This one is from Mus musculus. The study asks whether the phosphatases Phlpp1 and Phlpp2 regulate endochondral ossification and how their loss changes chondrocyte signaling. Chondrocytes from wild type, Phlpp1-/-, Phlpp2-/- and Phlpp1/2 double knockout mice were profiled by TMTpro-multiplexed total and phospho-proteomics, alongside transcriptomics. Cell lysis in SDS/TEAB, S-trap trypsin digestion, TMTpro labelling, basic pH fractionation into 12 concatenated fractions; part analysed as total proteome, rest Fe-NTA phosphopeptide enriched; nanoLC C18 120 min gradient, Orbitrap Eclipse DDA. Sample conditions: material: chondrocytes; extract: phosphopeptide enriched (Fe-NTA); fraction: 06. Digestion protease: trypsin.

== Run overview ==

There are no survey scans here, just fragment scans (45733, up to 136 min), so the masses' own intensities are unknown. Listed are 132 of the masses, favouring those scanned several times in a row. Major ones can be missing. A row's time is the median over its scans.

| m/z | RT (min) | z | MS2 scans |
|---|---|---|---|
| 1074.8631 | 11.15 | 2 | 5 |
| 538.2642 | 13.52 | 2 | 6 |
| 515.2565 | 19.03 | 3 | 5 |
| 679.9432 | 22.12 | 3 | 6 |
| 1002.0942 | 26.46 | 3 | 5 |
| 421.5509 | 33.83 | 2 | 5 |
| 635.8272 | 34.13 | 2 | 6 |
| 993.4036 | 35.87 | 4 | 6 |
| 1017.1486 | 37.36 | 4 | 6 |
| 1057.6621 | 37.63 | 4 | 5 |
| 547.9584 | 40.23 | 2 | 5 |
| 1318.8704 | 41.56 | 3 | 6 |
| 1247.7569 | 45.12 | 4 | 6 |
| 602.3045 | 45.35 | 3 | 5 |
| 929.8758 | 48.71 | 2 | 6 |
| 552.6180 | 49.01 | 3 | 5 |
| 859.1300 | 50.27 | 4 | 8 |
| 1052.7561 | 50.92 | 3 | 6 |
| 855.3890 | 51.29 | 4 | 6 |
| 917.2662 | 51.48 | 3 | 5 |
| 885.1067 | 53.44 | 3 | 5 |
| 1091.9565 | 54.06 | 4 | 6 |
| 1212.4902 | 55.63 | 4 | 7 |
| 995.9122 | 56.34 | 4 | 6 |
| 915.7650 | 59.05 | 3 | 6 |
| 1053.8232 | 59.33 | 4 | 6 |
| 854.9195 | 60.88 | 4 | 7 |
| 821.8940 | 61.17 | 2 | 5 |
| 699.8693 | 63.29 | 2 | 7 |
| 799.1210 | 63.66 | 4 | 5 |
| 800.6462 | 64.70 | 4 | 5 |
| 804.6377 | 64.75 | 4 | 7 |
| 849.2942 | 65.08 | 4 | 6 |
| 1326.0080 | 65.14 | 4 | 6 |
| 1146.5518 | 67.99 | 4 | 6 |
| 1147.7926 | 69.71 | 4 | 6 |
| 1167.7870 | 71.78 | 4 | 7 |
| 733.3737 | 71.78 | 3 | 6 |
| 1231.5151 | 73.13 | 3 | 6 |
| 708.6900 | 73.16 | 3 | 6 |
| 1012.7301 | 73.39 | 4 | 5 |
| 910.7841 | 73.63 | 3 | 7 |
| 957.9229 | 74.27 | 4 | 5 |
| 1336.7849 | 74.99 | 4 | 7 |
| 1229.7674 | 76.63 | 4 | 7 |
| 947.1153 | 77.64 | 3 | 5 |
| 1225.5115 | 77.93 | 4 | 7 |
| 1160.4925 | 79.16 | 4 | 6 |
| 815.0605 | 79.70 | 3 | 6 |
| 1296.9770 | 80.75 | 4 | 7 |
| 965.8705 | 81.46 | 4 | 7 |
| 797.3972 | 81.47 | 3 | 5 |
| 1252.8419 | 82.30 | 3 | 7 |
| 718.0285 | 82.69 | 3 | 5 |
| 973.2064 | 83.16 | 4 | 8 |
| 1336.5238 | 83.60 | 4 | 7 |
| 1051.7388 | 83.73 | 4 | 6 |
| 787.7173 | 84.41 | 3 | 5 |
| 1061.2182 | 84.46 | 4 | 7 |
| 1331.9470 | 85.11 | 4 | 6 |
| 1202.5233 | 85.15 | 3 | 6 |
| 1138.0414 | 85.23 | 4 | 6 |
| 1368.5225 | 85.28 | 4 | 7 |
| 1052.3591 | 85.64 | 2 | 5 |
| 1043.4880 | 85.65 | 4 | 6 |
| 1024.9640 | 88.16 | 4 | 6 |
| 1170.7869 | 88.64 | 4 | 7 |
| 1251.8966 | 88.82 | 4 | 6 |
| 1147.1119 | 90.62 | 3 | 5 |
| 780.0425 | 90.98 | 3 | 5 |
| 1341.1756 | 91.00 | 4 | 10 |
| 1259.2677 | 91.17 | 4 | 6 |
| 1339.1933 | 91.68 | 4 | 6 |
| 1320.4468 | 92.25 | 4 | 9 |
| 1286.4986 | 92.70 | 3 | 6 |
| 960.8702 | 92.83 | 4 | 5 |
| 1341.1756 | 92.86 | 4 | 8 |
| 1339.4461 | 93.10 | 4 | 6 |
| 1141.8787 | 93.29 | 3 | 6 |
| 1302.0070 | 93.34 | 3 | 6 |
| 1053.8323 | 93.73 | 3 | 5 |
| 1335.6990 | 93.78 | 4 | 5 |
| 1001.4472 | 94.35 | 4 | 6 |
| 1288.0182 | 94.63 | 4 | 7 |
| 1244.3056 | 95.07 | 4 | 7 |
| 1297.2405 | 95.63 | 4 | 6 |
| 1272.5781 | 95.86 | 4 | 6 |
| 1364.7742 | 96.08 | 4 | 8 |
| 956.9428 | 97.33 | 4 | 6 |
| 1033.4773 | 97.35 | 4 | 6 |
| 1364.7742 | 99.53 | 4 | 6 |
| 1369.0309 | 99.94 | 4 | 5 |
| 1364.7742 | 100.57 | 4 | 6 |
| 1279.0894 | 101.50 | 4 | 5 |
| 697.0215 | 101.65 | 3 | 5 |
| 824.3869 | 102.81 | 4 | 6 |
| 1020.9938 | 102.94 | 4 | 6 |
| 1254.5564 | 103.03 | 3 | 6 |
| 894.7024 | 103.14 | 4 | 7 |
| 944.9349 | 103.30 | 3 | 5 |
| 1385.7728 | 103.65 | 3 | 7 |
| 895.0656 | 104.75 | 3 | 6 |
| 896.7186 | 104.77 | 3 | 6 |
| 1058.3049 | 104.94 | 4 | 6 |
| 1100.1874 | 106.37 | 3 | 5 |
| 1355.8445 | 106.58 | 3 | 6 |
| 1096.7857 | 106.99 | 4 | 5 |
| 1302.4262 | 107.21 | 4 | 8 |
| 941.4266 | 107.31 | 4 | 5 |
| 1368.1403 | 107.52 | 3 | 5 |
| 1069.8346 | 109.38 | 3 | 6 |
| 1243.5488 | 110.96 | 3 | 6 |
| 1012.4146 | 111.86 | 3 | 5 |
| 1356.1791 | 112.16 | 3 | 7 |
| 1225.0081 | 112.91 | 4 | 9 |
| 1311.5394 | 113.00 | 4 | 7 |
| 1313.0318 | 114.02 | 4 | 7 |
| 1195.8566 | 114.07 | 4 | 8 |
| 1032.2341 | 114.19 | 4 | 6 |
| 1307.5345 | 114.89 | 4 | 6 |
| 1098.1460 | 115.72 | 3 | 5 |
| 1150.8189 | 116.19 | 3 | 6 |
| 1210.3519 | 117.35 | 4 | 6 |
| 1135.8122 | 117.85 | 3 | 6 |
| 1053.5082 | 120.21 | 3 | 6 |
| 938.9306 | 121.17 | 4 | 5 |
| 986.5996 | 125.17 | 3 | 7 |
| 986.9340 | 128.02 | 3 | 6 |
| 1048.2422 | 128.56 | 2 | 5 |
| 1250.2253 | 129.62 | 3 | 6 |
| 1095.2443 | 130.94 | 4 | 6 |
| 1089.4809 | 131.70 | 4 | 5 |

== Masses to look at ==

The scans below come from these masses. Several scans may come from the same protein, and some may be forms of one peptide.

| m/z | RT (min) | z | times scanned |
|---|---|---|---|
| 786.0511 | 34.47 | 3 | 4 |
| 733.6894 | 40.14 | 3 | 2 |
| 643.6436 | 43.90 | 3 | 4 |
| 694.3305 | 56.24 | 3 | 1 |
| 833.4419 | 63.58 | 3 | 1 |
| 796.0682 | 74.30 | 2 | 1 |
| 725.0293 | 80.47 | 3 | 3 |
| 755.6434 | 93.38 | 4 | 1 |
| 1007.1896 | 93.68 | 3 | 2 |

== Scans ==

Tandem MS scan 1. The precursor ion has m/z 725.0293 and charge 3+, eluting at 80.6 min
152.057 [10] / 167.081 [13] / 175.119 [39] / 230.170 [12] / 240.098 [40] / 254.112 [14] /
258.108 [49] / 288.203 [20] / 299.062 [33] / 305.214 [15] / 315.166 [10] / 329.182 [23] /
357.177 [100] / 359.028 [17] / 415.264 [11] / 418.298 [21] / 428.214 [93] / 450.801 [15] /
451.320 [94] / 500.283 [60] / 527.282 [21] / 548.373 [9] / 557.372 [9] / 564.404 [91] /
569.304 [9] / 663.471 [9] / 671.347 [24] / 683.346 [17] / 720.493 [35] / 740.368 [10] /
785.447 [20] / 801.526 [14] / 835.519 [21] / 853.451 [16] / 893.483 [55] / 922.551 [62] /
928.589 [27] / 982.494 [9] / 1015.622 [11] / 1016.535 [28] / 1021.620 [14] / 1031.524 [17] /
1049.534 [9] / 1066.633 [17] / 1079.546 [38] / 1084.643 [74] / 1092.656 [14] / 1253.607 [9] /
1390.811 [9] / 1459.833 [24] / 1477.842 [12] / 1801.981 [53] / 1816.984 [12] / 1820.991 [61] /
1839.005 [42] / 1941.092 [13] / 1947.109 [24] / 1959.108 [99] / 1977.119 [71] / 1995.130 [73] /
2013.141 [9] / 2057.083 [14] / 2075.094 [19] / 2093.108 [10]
Best match: (+304.21)-RIPSAVSS(+79.97)PLNS(+79.97)PLDR
Match confidence: 0.95
Source protein: Nuclear pore complex protein Nup153 (Nup153, E9Q3G8)
Fragment matches: y1 at 175.119; intact tag at 305.214; b5(2+) at 415.264; y4 at 500.283; b2-17 at 557.372; y5-98 at 569.304; y6-98 at 683.346; y8-98 at 893.483; b6 at 928.589; b7 at 1015.622; b8-98 at 1084.643

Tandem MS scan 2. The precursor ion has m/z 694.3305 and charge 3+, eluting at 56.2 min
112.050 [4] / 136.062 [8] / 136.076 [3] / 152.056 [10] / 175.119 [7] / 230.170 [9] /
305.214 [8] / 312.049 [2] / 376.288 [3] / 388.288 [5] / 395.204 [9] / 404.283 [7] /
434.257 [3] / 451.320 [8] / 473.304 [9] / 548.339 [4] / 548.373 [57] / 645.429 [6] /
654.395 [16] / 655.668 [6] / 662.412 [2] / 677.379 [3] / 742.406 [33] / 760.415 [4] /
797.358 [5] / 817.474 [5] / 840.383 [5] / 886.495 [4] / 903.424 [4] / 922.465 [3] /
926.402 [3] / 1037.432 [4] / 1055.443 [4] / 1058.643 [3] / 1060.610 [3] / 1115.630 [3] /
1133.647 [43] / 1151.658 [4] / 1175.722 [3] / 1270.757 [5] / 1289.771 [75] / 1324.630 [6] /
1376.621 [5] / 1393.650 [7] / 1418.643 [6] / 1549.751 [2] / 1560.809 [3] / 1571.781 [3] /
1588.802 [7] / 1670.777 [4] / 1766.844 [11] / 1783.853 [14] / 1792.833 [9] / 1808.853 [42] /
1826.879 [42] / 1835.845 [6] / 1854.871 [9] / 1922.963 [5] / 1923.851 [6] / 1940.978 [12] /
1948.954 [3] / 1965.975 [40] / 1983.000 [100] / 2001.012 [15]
Best match: (+304.21)-ERS(+79.97)LREESWEYGR
Match confidence: 0.90
Source protein: Putative RNA-binding protein Luc7-like 1 (Luc7l, Q9CYI4)
Fragment matches: Imm-Y at 136.076; y1 at 175.119; intact tag at 305.214; y3 at 395.204; b1 at 434.257; y6 at 797.358; y7 at 926.402; y8-18 at 1037.432; y8 at 1055.443; y10 at 1324.630; y11-98 at 1393.650; y12-98 at 1549.751; b10-98 at 1588.802

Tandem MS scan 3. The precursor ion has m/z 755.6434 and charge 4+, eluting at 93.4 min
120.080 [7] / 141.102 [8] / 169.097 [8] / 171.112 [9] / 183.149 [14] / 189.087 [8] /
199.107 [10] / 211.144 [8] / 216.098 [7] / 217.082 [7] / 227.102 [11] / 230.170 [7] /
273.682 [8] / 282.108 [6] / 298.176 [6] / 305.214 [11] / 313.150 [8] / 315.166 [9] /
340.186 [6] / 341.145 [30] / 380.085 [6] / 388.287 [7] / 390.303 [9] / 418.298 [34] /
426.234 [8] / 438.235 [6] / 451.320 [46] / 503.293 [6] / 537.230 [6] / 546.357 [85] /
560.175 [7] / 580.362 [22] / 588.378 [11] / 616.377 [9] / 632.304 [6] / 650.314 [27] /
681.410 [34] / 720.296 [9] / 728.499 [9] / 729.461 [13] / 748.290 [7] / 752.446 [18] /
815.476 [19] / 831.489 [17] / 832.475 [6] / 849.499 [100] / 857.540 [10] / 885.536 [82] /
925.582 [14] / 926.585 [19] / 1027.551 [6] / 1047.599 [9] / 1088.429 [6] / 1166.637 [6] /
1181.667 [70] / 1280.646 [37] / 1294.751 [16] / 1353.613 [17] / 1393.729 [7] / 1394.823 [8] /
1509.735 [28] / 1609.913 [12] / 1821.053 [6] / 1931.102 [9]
Best match: (+304.21)-IQPLEPDS(+79.97)PTGLPENPTPATEK(+304.21)
Match confidence: 0.85
Source protein: Zinc finger and BTB domain containing 21 (Zbtb21, E9Q444)
Fragment matches: internal PA-28 at 141.102; internal PA at 169.097; internal GL at 171.112; internal PL-28 at 183.149; internal PT at 199.107; internal PL at 211.144; internal EP at 227.102; intact tag at 305.214; internal NPT at 313.150; internal PLE at 340.186; internal PEN at 341.145; internal PDS(+79.97) at 380.085; a1 at 390.303; b1 at 418.298; y1 at 451.320; b2 at 546.357; y2 at 580.362; y3 at 681.410; y4 at 752.446; y5-18 at 831.489; y5-17 at 832.475; y5 at 849.499; a5 at 857.540; b5 at 885.536; y7 at 1047.599; b8-98 at 1166.637

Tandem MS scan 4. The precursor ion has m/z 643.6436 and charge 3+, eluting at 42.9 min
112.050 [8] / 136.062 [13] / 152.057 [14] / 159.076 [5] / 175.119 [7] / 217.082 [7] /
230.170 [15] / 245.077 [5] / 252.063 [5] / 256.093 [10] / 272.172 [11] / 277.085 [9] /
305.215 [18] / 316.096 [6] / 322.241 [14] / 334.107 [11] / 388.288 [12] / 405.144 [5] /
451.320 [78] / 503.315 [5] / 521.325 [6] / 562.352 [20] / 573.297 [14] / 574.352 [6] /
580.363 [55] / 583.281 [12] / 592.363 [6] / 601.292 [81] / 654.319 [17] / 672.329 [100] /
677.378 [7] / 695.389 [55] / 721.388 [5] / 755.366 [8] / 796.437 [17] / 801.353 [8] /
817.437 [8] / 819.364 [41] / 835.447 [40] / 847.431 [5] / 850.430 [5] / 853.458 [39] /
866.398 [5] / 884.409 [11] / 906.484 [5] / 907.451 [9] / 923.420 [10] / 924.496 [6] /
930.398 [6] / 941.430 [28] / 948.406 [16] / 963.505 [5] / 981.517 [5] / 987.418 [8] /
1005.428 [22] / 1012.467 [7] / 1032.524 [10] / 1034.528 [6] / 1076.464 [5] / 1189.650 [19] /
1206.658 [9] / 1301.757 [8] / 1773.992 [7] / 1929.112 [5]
Best match: (+42.01)-M(+15.99)SGS(+79.97)K(+304.21)AESEEK(+304.21)
Match confidence: 0.90
Other possibilities: (+42.01)-M(+15.99)SGSK(+304.21)AES(+79.97)EEK(+304.21) (0.05)
Localization is not certain.
Source protein: WD repeat-containing protein 76 (Wdr76, A6PWY4)
Fragment matches for the leading candidate: b2 at 277.085; intact tag at 305.215; b3-18 at 316.096; b3 at 334.107; y1 at 451.320; y2-18 at 562.352; y2 at 580.363; y4 at 796.437; b6-17 at 987.418

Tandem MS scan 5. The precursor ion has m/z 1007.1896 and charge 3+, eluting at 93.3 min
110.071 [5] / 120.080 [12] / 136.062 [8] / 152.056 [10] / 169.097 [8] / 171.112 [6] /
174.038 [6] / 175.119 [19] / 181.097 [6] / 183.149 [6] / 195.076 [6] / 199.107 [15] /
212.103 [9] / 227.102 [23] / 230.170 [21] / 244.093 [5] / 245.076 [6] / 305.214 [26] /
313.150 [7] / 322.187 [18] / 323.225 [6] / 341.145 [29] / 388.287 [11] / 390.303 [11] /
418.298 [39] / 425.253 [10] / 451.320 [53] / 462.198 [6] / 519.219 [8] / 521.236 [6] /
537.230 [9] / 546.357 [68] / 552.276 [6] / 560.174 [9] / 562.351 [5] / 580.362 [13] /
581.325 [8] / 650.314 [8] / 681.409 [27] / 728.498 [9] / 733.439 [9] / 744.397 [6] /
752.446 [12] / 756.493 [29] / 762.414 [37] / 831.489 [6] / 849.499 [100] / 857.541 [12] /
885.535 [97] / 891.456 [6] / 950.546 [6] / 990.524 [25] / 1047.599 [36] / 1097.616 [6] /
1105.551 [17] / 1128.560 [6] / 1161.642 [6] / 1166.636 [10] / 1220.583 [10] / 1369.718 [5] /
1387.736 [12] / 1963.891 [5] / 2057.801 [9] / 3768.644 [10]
The same neutral mass as scan 3, in a different charge state and at about the same time. Shared peaks include that scan's b2, b5, y1, y2, y3, y4, y5 and y7.
Best match: (+304.21)-IQPLEPDS(+79.97)PTGLPENPTPATEK(+304.21)
Match confidence: 0.95
Source protein: Zinc finger and BTB domain containing 21 (Zbtb21, E9Q444)
Fragment matches: internal PA at 169.097; internal GL at 171.112; internal PT-18 at 181.097; internal PT at 199.107; internal NP at 212.103; internal EP at 227.102; internal EN at 244.093; intact tag at 305.214; internal NPT at 313.150; internal PEN at 341.145; a1 at 390.303; b1 at 418.298; y5(2+) at 425.253; y1 at 451.320; b2 at 546.357; y2-18 at 562.351; y2 at 580.362; y8(2+) at 581.325; y3 at 681.409; a4 at 728.498; y4 at 752.446; b4 at 756.493; y5-18 at 831.489; y5 at 849.499; a5 at 857.541; b5 at 885.535; y6 at 950.546; y7 at 1047.599; b7 at 1097.616; y8 at 1161.642; b8-98 at 1166.636; y10-18 at 1369.718; y10 at 1387.736

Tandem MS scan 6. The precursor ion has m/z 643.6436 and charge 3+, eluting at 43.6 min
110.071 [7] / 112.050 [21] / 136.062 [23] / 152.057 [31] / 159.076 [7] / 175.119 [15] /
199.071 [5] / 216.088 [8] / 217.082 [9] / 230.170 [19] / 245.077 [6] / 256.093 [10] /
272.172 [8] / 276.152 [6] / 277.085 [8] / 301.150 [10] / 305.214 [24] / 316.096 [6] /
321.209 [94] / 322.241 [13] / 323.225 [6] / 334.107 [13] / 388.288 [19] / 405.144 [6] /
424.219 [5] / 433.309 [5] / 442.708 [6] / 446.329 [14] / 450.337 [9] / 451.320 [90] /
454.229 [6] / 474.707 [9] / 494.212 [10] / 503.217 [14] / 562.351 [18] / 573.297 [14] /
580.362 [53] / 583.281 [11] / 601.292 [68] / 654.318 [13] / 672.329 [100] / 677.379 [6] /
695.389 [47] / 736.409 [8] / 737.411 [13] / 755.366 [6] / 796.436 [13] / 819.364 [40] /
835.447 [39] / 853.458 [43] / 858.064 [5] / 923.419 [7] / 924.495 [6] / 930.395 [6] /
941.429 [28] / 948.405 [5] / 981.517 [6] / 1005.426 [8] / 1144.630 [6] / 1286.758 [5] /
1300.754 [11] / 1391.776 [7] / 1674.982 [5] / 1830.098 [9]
Same precursor as scan 4. Recurring here: that scan's b2, b3, y1, y2 and y4.
Best match: (+42.01)-M(+15.99)SGS(+79.97)K(+304.21)AESEEK(+304.21)
Match confidence: 0.85
Other possibilities: (+42.01)-M(+15.99)SGSK(+304.21)AES(+79.97)EEK(+304.21) (0.10)
Localization is not certain.
Source protein: WD repeat-containing protein 76 (Wdr76, A6PWY4)
Fragment matches for the leading candidate: b2 at 277.085; intact tag at 305.214; b3-18 at 316.096; b3 at 334.107; y1-18 at 433.309; y1 at 451.320; b6-17(2+) at 494.212; y2-18 at 562.351; y2 at 580.362; y4 at 796.436

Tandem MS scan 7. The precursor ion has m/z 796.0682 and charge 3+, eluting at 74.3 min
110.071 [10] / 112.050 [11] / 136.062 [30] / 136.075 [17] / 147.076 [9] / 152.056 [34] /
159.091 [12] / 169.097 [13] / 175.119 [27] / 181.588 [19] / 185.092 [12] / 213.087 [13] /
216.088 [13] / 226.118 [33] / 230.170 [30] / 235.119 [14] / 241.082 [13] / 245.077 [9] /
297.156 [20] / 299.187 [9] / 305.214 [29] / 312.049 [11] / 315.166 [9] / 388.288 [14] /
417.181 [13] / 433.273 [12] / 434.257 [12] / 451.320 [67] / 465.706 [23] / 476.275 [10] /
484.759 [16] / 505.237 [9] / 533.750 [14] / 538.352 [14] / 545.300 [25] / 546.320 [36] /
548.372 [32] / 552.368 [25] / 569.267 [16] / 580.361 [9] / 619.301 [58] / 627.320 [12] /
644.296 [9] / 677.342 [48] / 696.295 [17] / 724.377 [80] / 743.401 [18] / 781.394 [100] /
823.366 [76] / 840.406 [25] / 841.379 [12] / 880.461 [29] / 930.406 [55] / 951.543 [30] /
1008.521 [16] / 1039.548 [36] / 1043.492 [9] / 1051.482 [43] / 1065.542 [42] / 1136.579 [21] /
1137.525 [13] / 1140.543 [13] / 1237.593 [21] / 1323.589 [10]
Best match: (+304.21)-NGS(+79.97)PTPAGALAGGAVGPPGGPGSR
Match confidence: 0.98
Source protein: Protein FAM117B (Fam117b, Q3U3E2)
Fragment matches: y1 at 175.119; internal PAG at 226.118; internal PAGA at 297.156; intact tag at 305.214; b2 at 476.275; b3-98 at 545.300; y7 at 627.320; y8 at 724.377; b5-98 at 743.401; y9 at 781.394; b5-18 at 823.366; b5 at 841.379; y10 at 880.461; y12 at 1008.521; b9-98 at 1039.548; y13 at 1065.542; y14 at 1136.579; b9 at 1137.525

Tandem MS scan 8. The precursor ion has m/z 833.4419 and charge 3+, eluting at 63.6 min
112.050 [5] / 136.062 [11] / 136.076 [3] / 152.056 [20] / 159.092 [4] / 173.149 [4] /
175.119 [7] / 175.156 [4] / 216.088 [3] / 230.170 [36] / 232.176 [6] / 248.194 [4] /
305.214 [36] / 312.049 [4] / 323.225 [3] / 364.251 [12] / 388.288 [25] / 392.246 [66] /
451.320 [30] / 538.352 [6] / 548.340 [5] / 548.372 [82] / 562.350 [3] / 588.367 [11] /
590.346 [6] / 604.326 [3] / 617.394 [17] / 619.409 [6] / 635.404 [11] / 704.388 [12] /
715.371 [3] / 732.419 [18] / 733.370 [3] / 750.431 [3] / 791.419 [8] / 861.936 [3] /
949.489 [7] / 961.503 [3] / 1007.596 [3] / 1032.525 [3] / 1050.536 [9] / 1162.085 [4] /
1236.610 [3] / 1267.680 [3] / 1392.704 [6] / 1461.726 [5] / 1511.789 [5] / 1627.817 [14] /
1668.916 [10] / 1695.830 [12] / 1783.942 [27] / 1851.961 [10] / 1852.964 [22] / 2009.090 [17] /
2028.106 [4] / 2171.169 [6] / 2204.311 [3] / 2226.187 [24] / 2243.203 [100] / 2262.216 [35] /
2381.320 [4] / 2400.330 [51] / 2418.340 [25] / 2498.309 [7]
Best match: (+304.21)-SPTNSTGTWK(+304.21)DS(+79.97)PK(+304.21)
Match confidence: 0.99
Source protein: Vasopressin V1a receptor (Avpr1a, Q62463)
Fragment matches: Imm-W at 159.092; intact tag at 305.214; a1 at 364.251; b1 at 392.246; y1 at 451.320; y2 at 548.372; a3 at 562.350; b3 at 590.346; y3-98 at 617.394; b4 at 704.388; y3 at 715.371; y4-98 at 732.419; b5 at 791.419; b7 at 949.489; b8-18 at 1032.525; b8 at 1050.536; b9 at 1236.610; b10 at 1668.916; b11 at 1783.942; b12-98 at 1852.964; y13-98 at 2009.090; p at 2498.309

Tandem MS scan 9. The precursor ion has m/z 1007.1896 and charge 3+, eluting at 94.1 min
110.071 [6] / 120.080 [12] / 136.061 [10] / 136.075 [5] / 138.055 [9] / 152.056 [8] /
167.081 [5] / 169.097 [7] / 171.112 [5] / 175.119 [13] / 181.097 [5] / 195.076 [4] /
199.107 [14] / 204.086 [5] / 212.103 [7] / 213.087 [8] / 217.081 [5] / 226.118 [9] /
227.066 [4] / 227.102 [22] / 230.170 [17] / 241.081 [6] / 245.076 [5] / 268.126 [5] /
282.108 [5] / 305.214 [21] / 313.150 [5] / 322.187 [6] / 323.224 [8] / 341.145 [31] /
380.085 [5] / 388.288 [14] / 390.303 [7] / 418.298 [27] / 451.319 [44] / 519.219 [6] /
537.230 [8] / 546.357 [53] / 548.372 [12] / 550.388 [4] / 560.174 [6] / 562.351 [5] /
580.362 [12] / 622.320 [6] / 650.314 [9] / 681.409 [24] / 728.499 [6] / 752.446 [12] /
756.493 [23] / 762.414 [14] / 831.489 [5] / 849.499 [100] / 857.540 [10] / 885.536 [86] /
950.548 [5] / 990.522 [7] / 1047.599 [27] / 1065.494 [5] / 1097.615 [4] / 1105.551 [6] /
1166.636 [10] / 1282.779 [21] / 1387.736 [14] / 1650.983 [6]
The same precursor as scan 5. The peaks in common include scan 5's y1, y2, y3, y4, y5, y6, y7 and y10.
Best match: (+304.21)-IQPLEPDS(+79.97)PTGLPENPTPATEK(+304.21)
Match confidence: 0.95
Source protein: Zinc finger and BTB domain containing 21 (Zbtb21, E9Q444)
Fragment matches: internal PA at 169.097; internal GL at 171.112; internal PT-18 at 181.097; internal PT at 199.107; internal NP at 212.103; internal PD at 213.087; internal QP at 226.118; internal EP at 227.102; intact tag at 305.214; internal NPT at 313.150; internal PEN at 341.145; internal PDS(+79.97) at 380.085; a1 at 390.303; b1 at 418.298; y1 at 451.319; b2 at 546.357; y2-18 at 562.351; y2 at 580.362; y3 at 681.409; a4 at 728.499; y4 at 752.446; b4 at 756.493; y5-18 at 831.489; y5 at 849.499; a5 at 857.540; b5 at 885.536; y6 at 950.548; y7 at 1047.599; b7 at 1097.615; b8-98 at 1166.636; y10 at 1387.736

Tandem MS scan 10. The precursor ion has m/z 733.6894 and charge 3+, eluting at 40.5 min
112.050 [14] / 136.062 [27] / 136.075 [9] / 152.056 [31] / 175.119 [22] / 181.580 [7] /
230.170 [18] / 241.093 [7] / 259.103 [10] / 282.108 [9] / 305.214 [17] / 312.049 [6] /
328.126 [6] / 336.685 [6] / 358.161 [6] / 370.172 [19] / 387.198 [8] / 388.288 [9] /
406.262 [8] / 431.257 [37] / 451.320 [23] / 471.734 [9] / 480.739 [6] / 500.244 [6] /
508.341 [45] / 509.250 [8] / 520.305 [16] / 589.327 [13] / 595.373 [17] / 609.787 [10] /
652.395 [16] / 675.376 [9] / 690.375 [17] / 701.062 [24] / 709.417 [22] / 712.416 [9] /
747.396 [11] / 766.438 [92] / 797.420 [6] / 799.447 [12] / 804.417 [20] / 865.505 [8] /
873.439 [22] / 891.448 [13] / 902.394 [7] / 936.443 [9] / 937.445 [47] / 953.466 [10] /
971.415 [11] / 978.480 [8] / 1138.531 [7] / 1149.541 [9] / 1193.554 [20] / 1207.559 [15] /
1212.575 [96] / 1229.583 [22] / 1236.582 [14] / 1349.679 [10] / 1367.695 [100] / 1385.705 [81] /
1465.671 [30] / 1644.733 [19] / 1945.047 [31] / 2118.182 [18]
Best match: (+304.21)-TNS(+79.97)TGGSSGNSVGGGSGK(+304.21)
Match confidence: 0.80
Other possibilities: (+304.21)-TNST(+79.97)GGSSGNSVGGGSGK(+304.21) (0.15)
Localization is not certain.
Source protein: ELKS/Rab6-interacting/CAST family member 1 (Erc1, Q99MI1)
Fragment matches for the leading candidate: internal SGN-18 at 241.093; internal SGN at 259.103; intact tag at 305.214; b1 at 406.262; y1 at 451.320; y2 at 508.341; b2 at 520.305; b3-98 at 589.327; y3 at 595.373; y4 at 652.395; b4-98 at 690.375; y5 at 709.417; b5-98 at 747.396; y6 at 766.438; b6-98 at 804.417; y7 at 865.505; b7-98 at 891.448; b6 at 902.394; b7-18 at 971.415; b8-98 at 978.480; b10-98 at 1149.541; b11-98 at 1236.582

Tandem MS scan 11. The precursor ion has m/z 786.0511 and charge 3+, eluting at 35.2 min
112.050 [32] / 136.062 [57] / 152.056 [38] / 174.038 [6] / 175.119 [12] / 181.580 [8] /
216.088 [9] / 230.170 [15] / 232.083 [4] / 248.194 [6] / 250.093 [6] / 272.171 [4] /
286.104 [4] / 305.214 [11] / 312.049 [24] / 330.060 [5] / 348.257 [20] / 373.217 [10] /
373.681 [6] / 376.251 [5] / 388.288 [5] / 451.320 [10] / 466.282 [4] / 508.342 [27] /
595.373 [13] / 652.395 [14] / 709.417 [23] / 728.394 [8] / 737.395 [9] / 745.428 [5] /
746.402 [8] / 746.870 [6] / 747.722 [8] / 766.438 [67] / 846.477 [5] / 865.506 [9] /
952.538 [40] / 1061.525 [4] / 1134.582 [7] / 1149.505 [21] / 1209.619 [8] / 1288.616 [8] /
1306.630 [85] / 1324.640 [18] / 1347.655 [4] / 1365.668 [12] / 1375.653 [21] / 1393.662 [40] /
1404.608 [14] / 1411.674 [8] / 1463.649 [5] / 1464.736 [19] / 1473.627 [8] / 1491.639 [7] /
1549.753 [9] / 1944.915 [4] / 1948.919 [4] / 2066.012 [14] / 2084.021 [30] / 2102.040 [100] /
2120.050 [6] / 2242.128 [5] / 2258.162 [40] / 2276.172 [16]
Best match: (+304.21)-RTNSTGGSS(+79.97)GN(+0.98)SVGGGSGK(+304.21)
Match confidence: 0.90
Source protein: ELKS/Rab6-interacting/CAST family member 1 (Erc1, Q99MI1)
Fragment matches: intact tag at 305.214; b4-18(2+) at 373.217; y1 at 451.320; y2 at 508.342; y3 at 595.373; y4 at 652.395; y5 at 709.417; b4-18 at 745.428; b13-98(2+) at 746.870; y6 at 766.438; b5-18 at 846.477; y7 at 865.506; y8 at 952.538; b9-98 at 1134.582; b11-98 at 1306.630; b12-98 at 1393.662; b11 at 1404.608; a12 at 1463.649; b12-18 at 1473.627; b12 at 1491.639; b14-98 at 1549.753

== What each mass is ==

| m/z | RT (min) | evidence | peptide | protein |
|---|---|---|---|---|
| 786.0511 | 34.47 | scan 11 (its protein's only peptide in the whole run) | (+304.21)-RTNSTGGSS(+79.97)GN(+0.98)SVGGGSGK(+304.21) | Erc1 (rests on one peptide) |
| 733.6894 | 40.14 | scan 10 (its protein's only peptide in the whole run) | (+304.21)-TNS(+79.97)TGGSSGNSVGGGSGK(+304.21) (site uncertain) | Erc1 (rests on one peptide) |
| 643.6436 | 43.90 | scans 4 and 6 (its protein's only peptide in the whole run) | (+42.01)-M(+15.99)SGS(+79.97)K(+304.21)AESEEK(+304.21) (site uncertain) | Wdr76 (rests on one peptide) |
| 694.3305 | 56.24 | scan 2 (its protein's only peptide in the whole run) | (+304.21)-ERS(+79.97)LREESWEYGR | Luc7l (rests on one peptide) |
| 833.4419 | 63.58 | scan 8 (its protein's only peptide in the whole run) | (+304.21)-SPTNSTGTWK(+304.21)DS(+79.97)PK(+304.21) | Avpr1a (rests on one peptide) |
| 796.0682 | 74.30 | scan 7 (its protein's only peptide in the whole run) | (+304.21)-NGS(+79.97)PTPAGALAGGAVGPPGGPGSR | Fam117b (rests on one peptide) |
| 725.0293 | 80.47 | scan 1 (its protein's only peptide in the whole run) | (+304.21)-RIPSAVSS(+79.97)PLNS(+79.97)PLDR | Nup153 (rests on one peptide) |
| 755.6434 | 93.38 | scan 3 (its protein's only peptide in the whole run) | (+304.21)-IQPLEPDS(+79.97)PTGLPENPTPATEK(+304.21) | Zbtb21 (rests on one peptide) |
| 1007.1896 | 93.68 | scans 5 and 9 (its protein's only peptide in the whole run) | (+304.21)-IQPLEPDS(+79.97)PTGLPENPTPATEK(+304.21) | Zbtb21 (rests on one peptide) |

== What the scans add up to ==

- Scans 10 and 11: 2 peptides of ELKS/Rab6-interacting/CAST family member 1 (Erc1, Q99MI1). These scans cover residues 34-52 of its 1120 residues.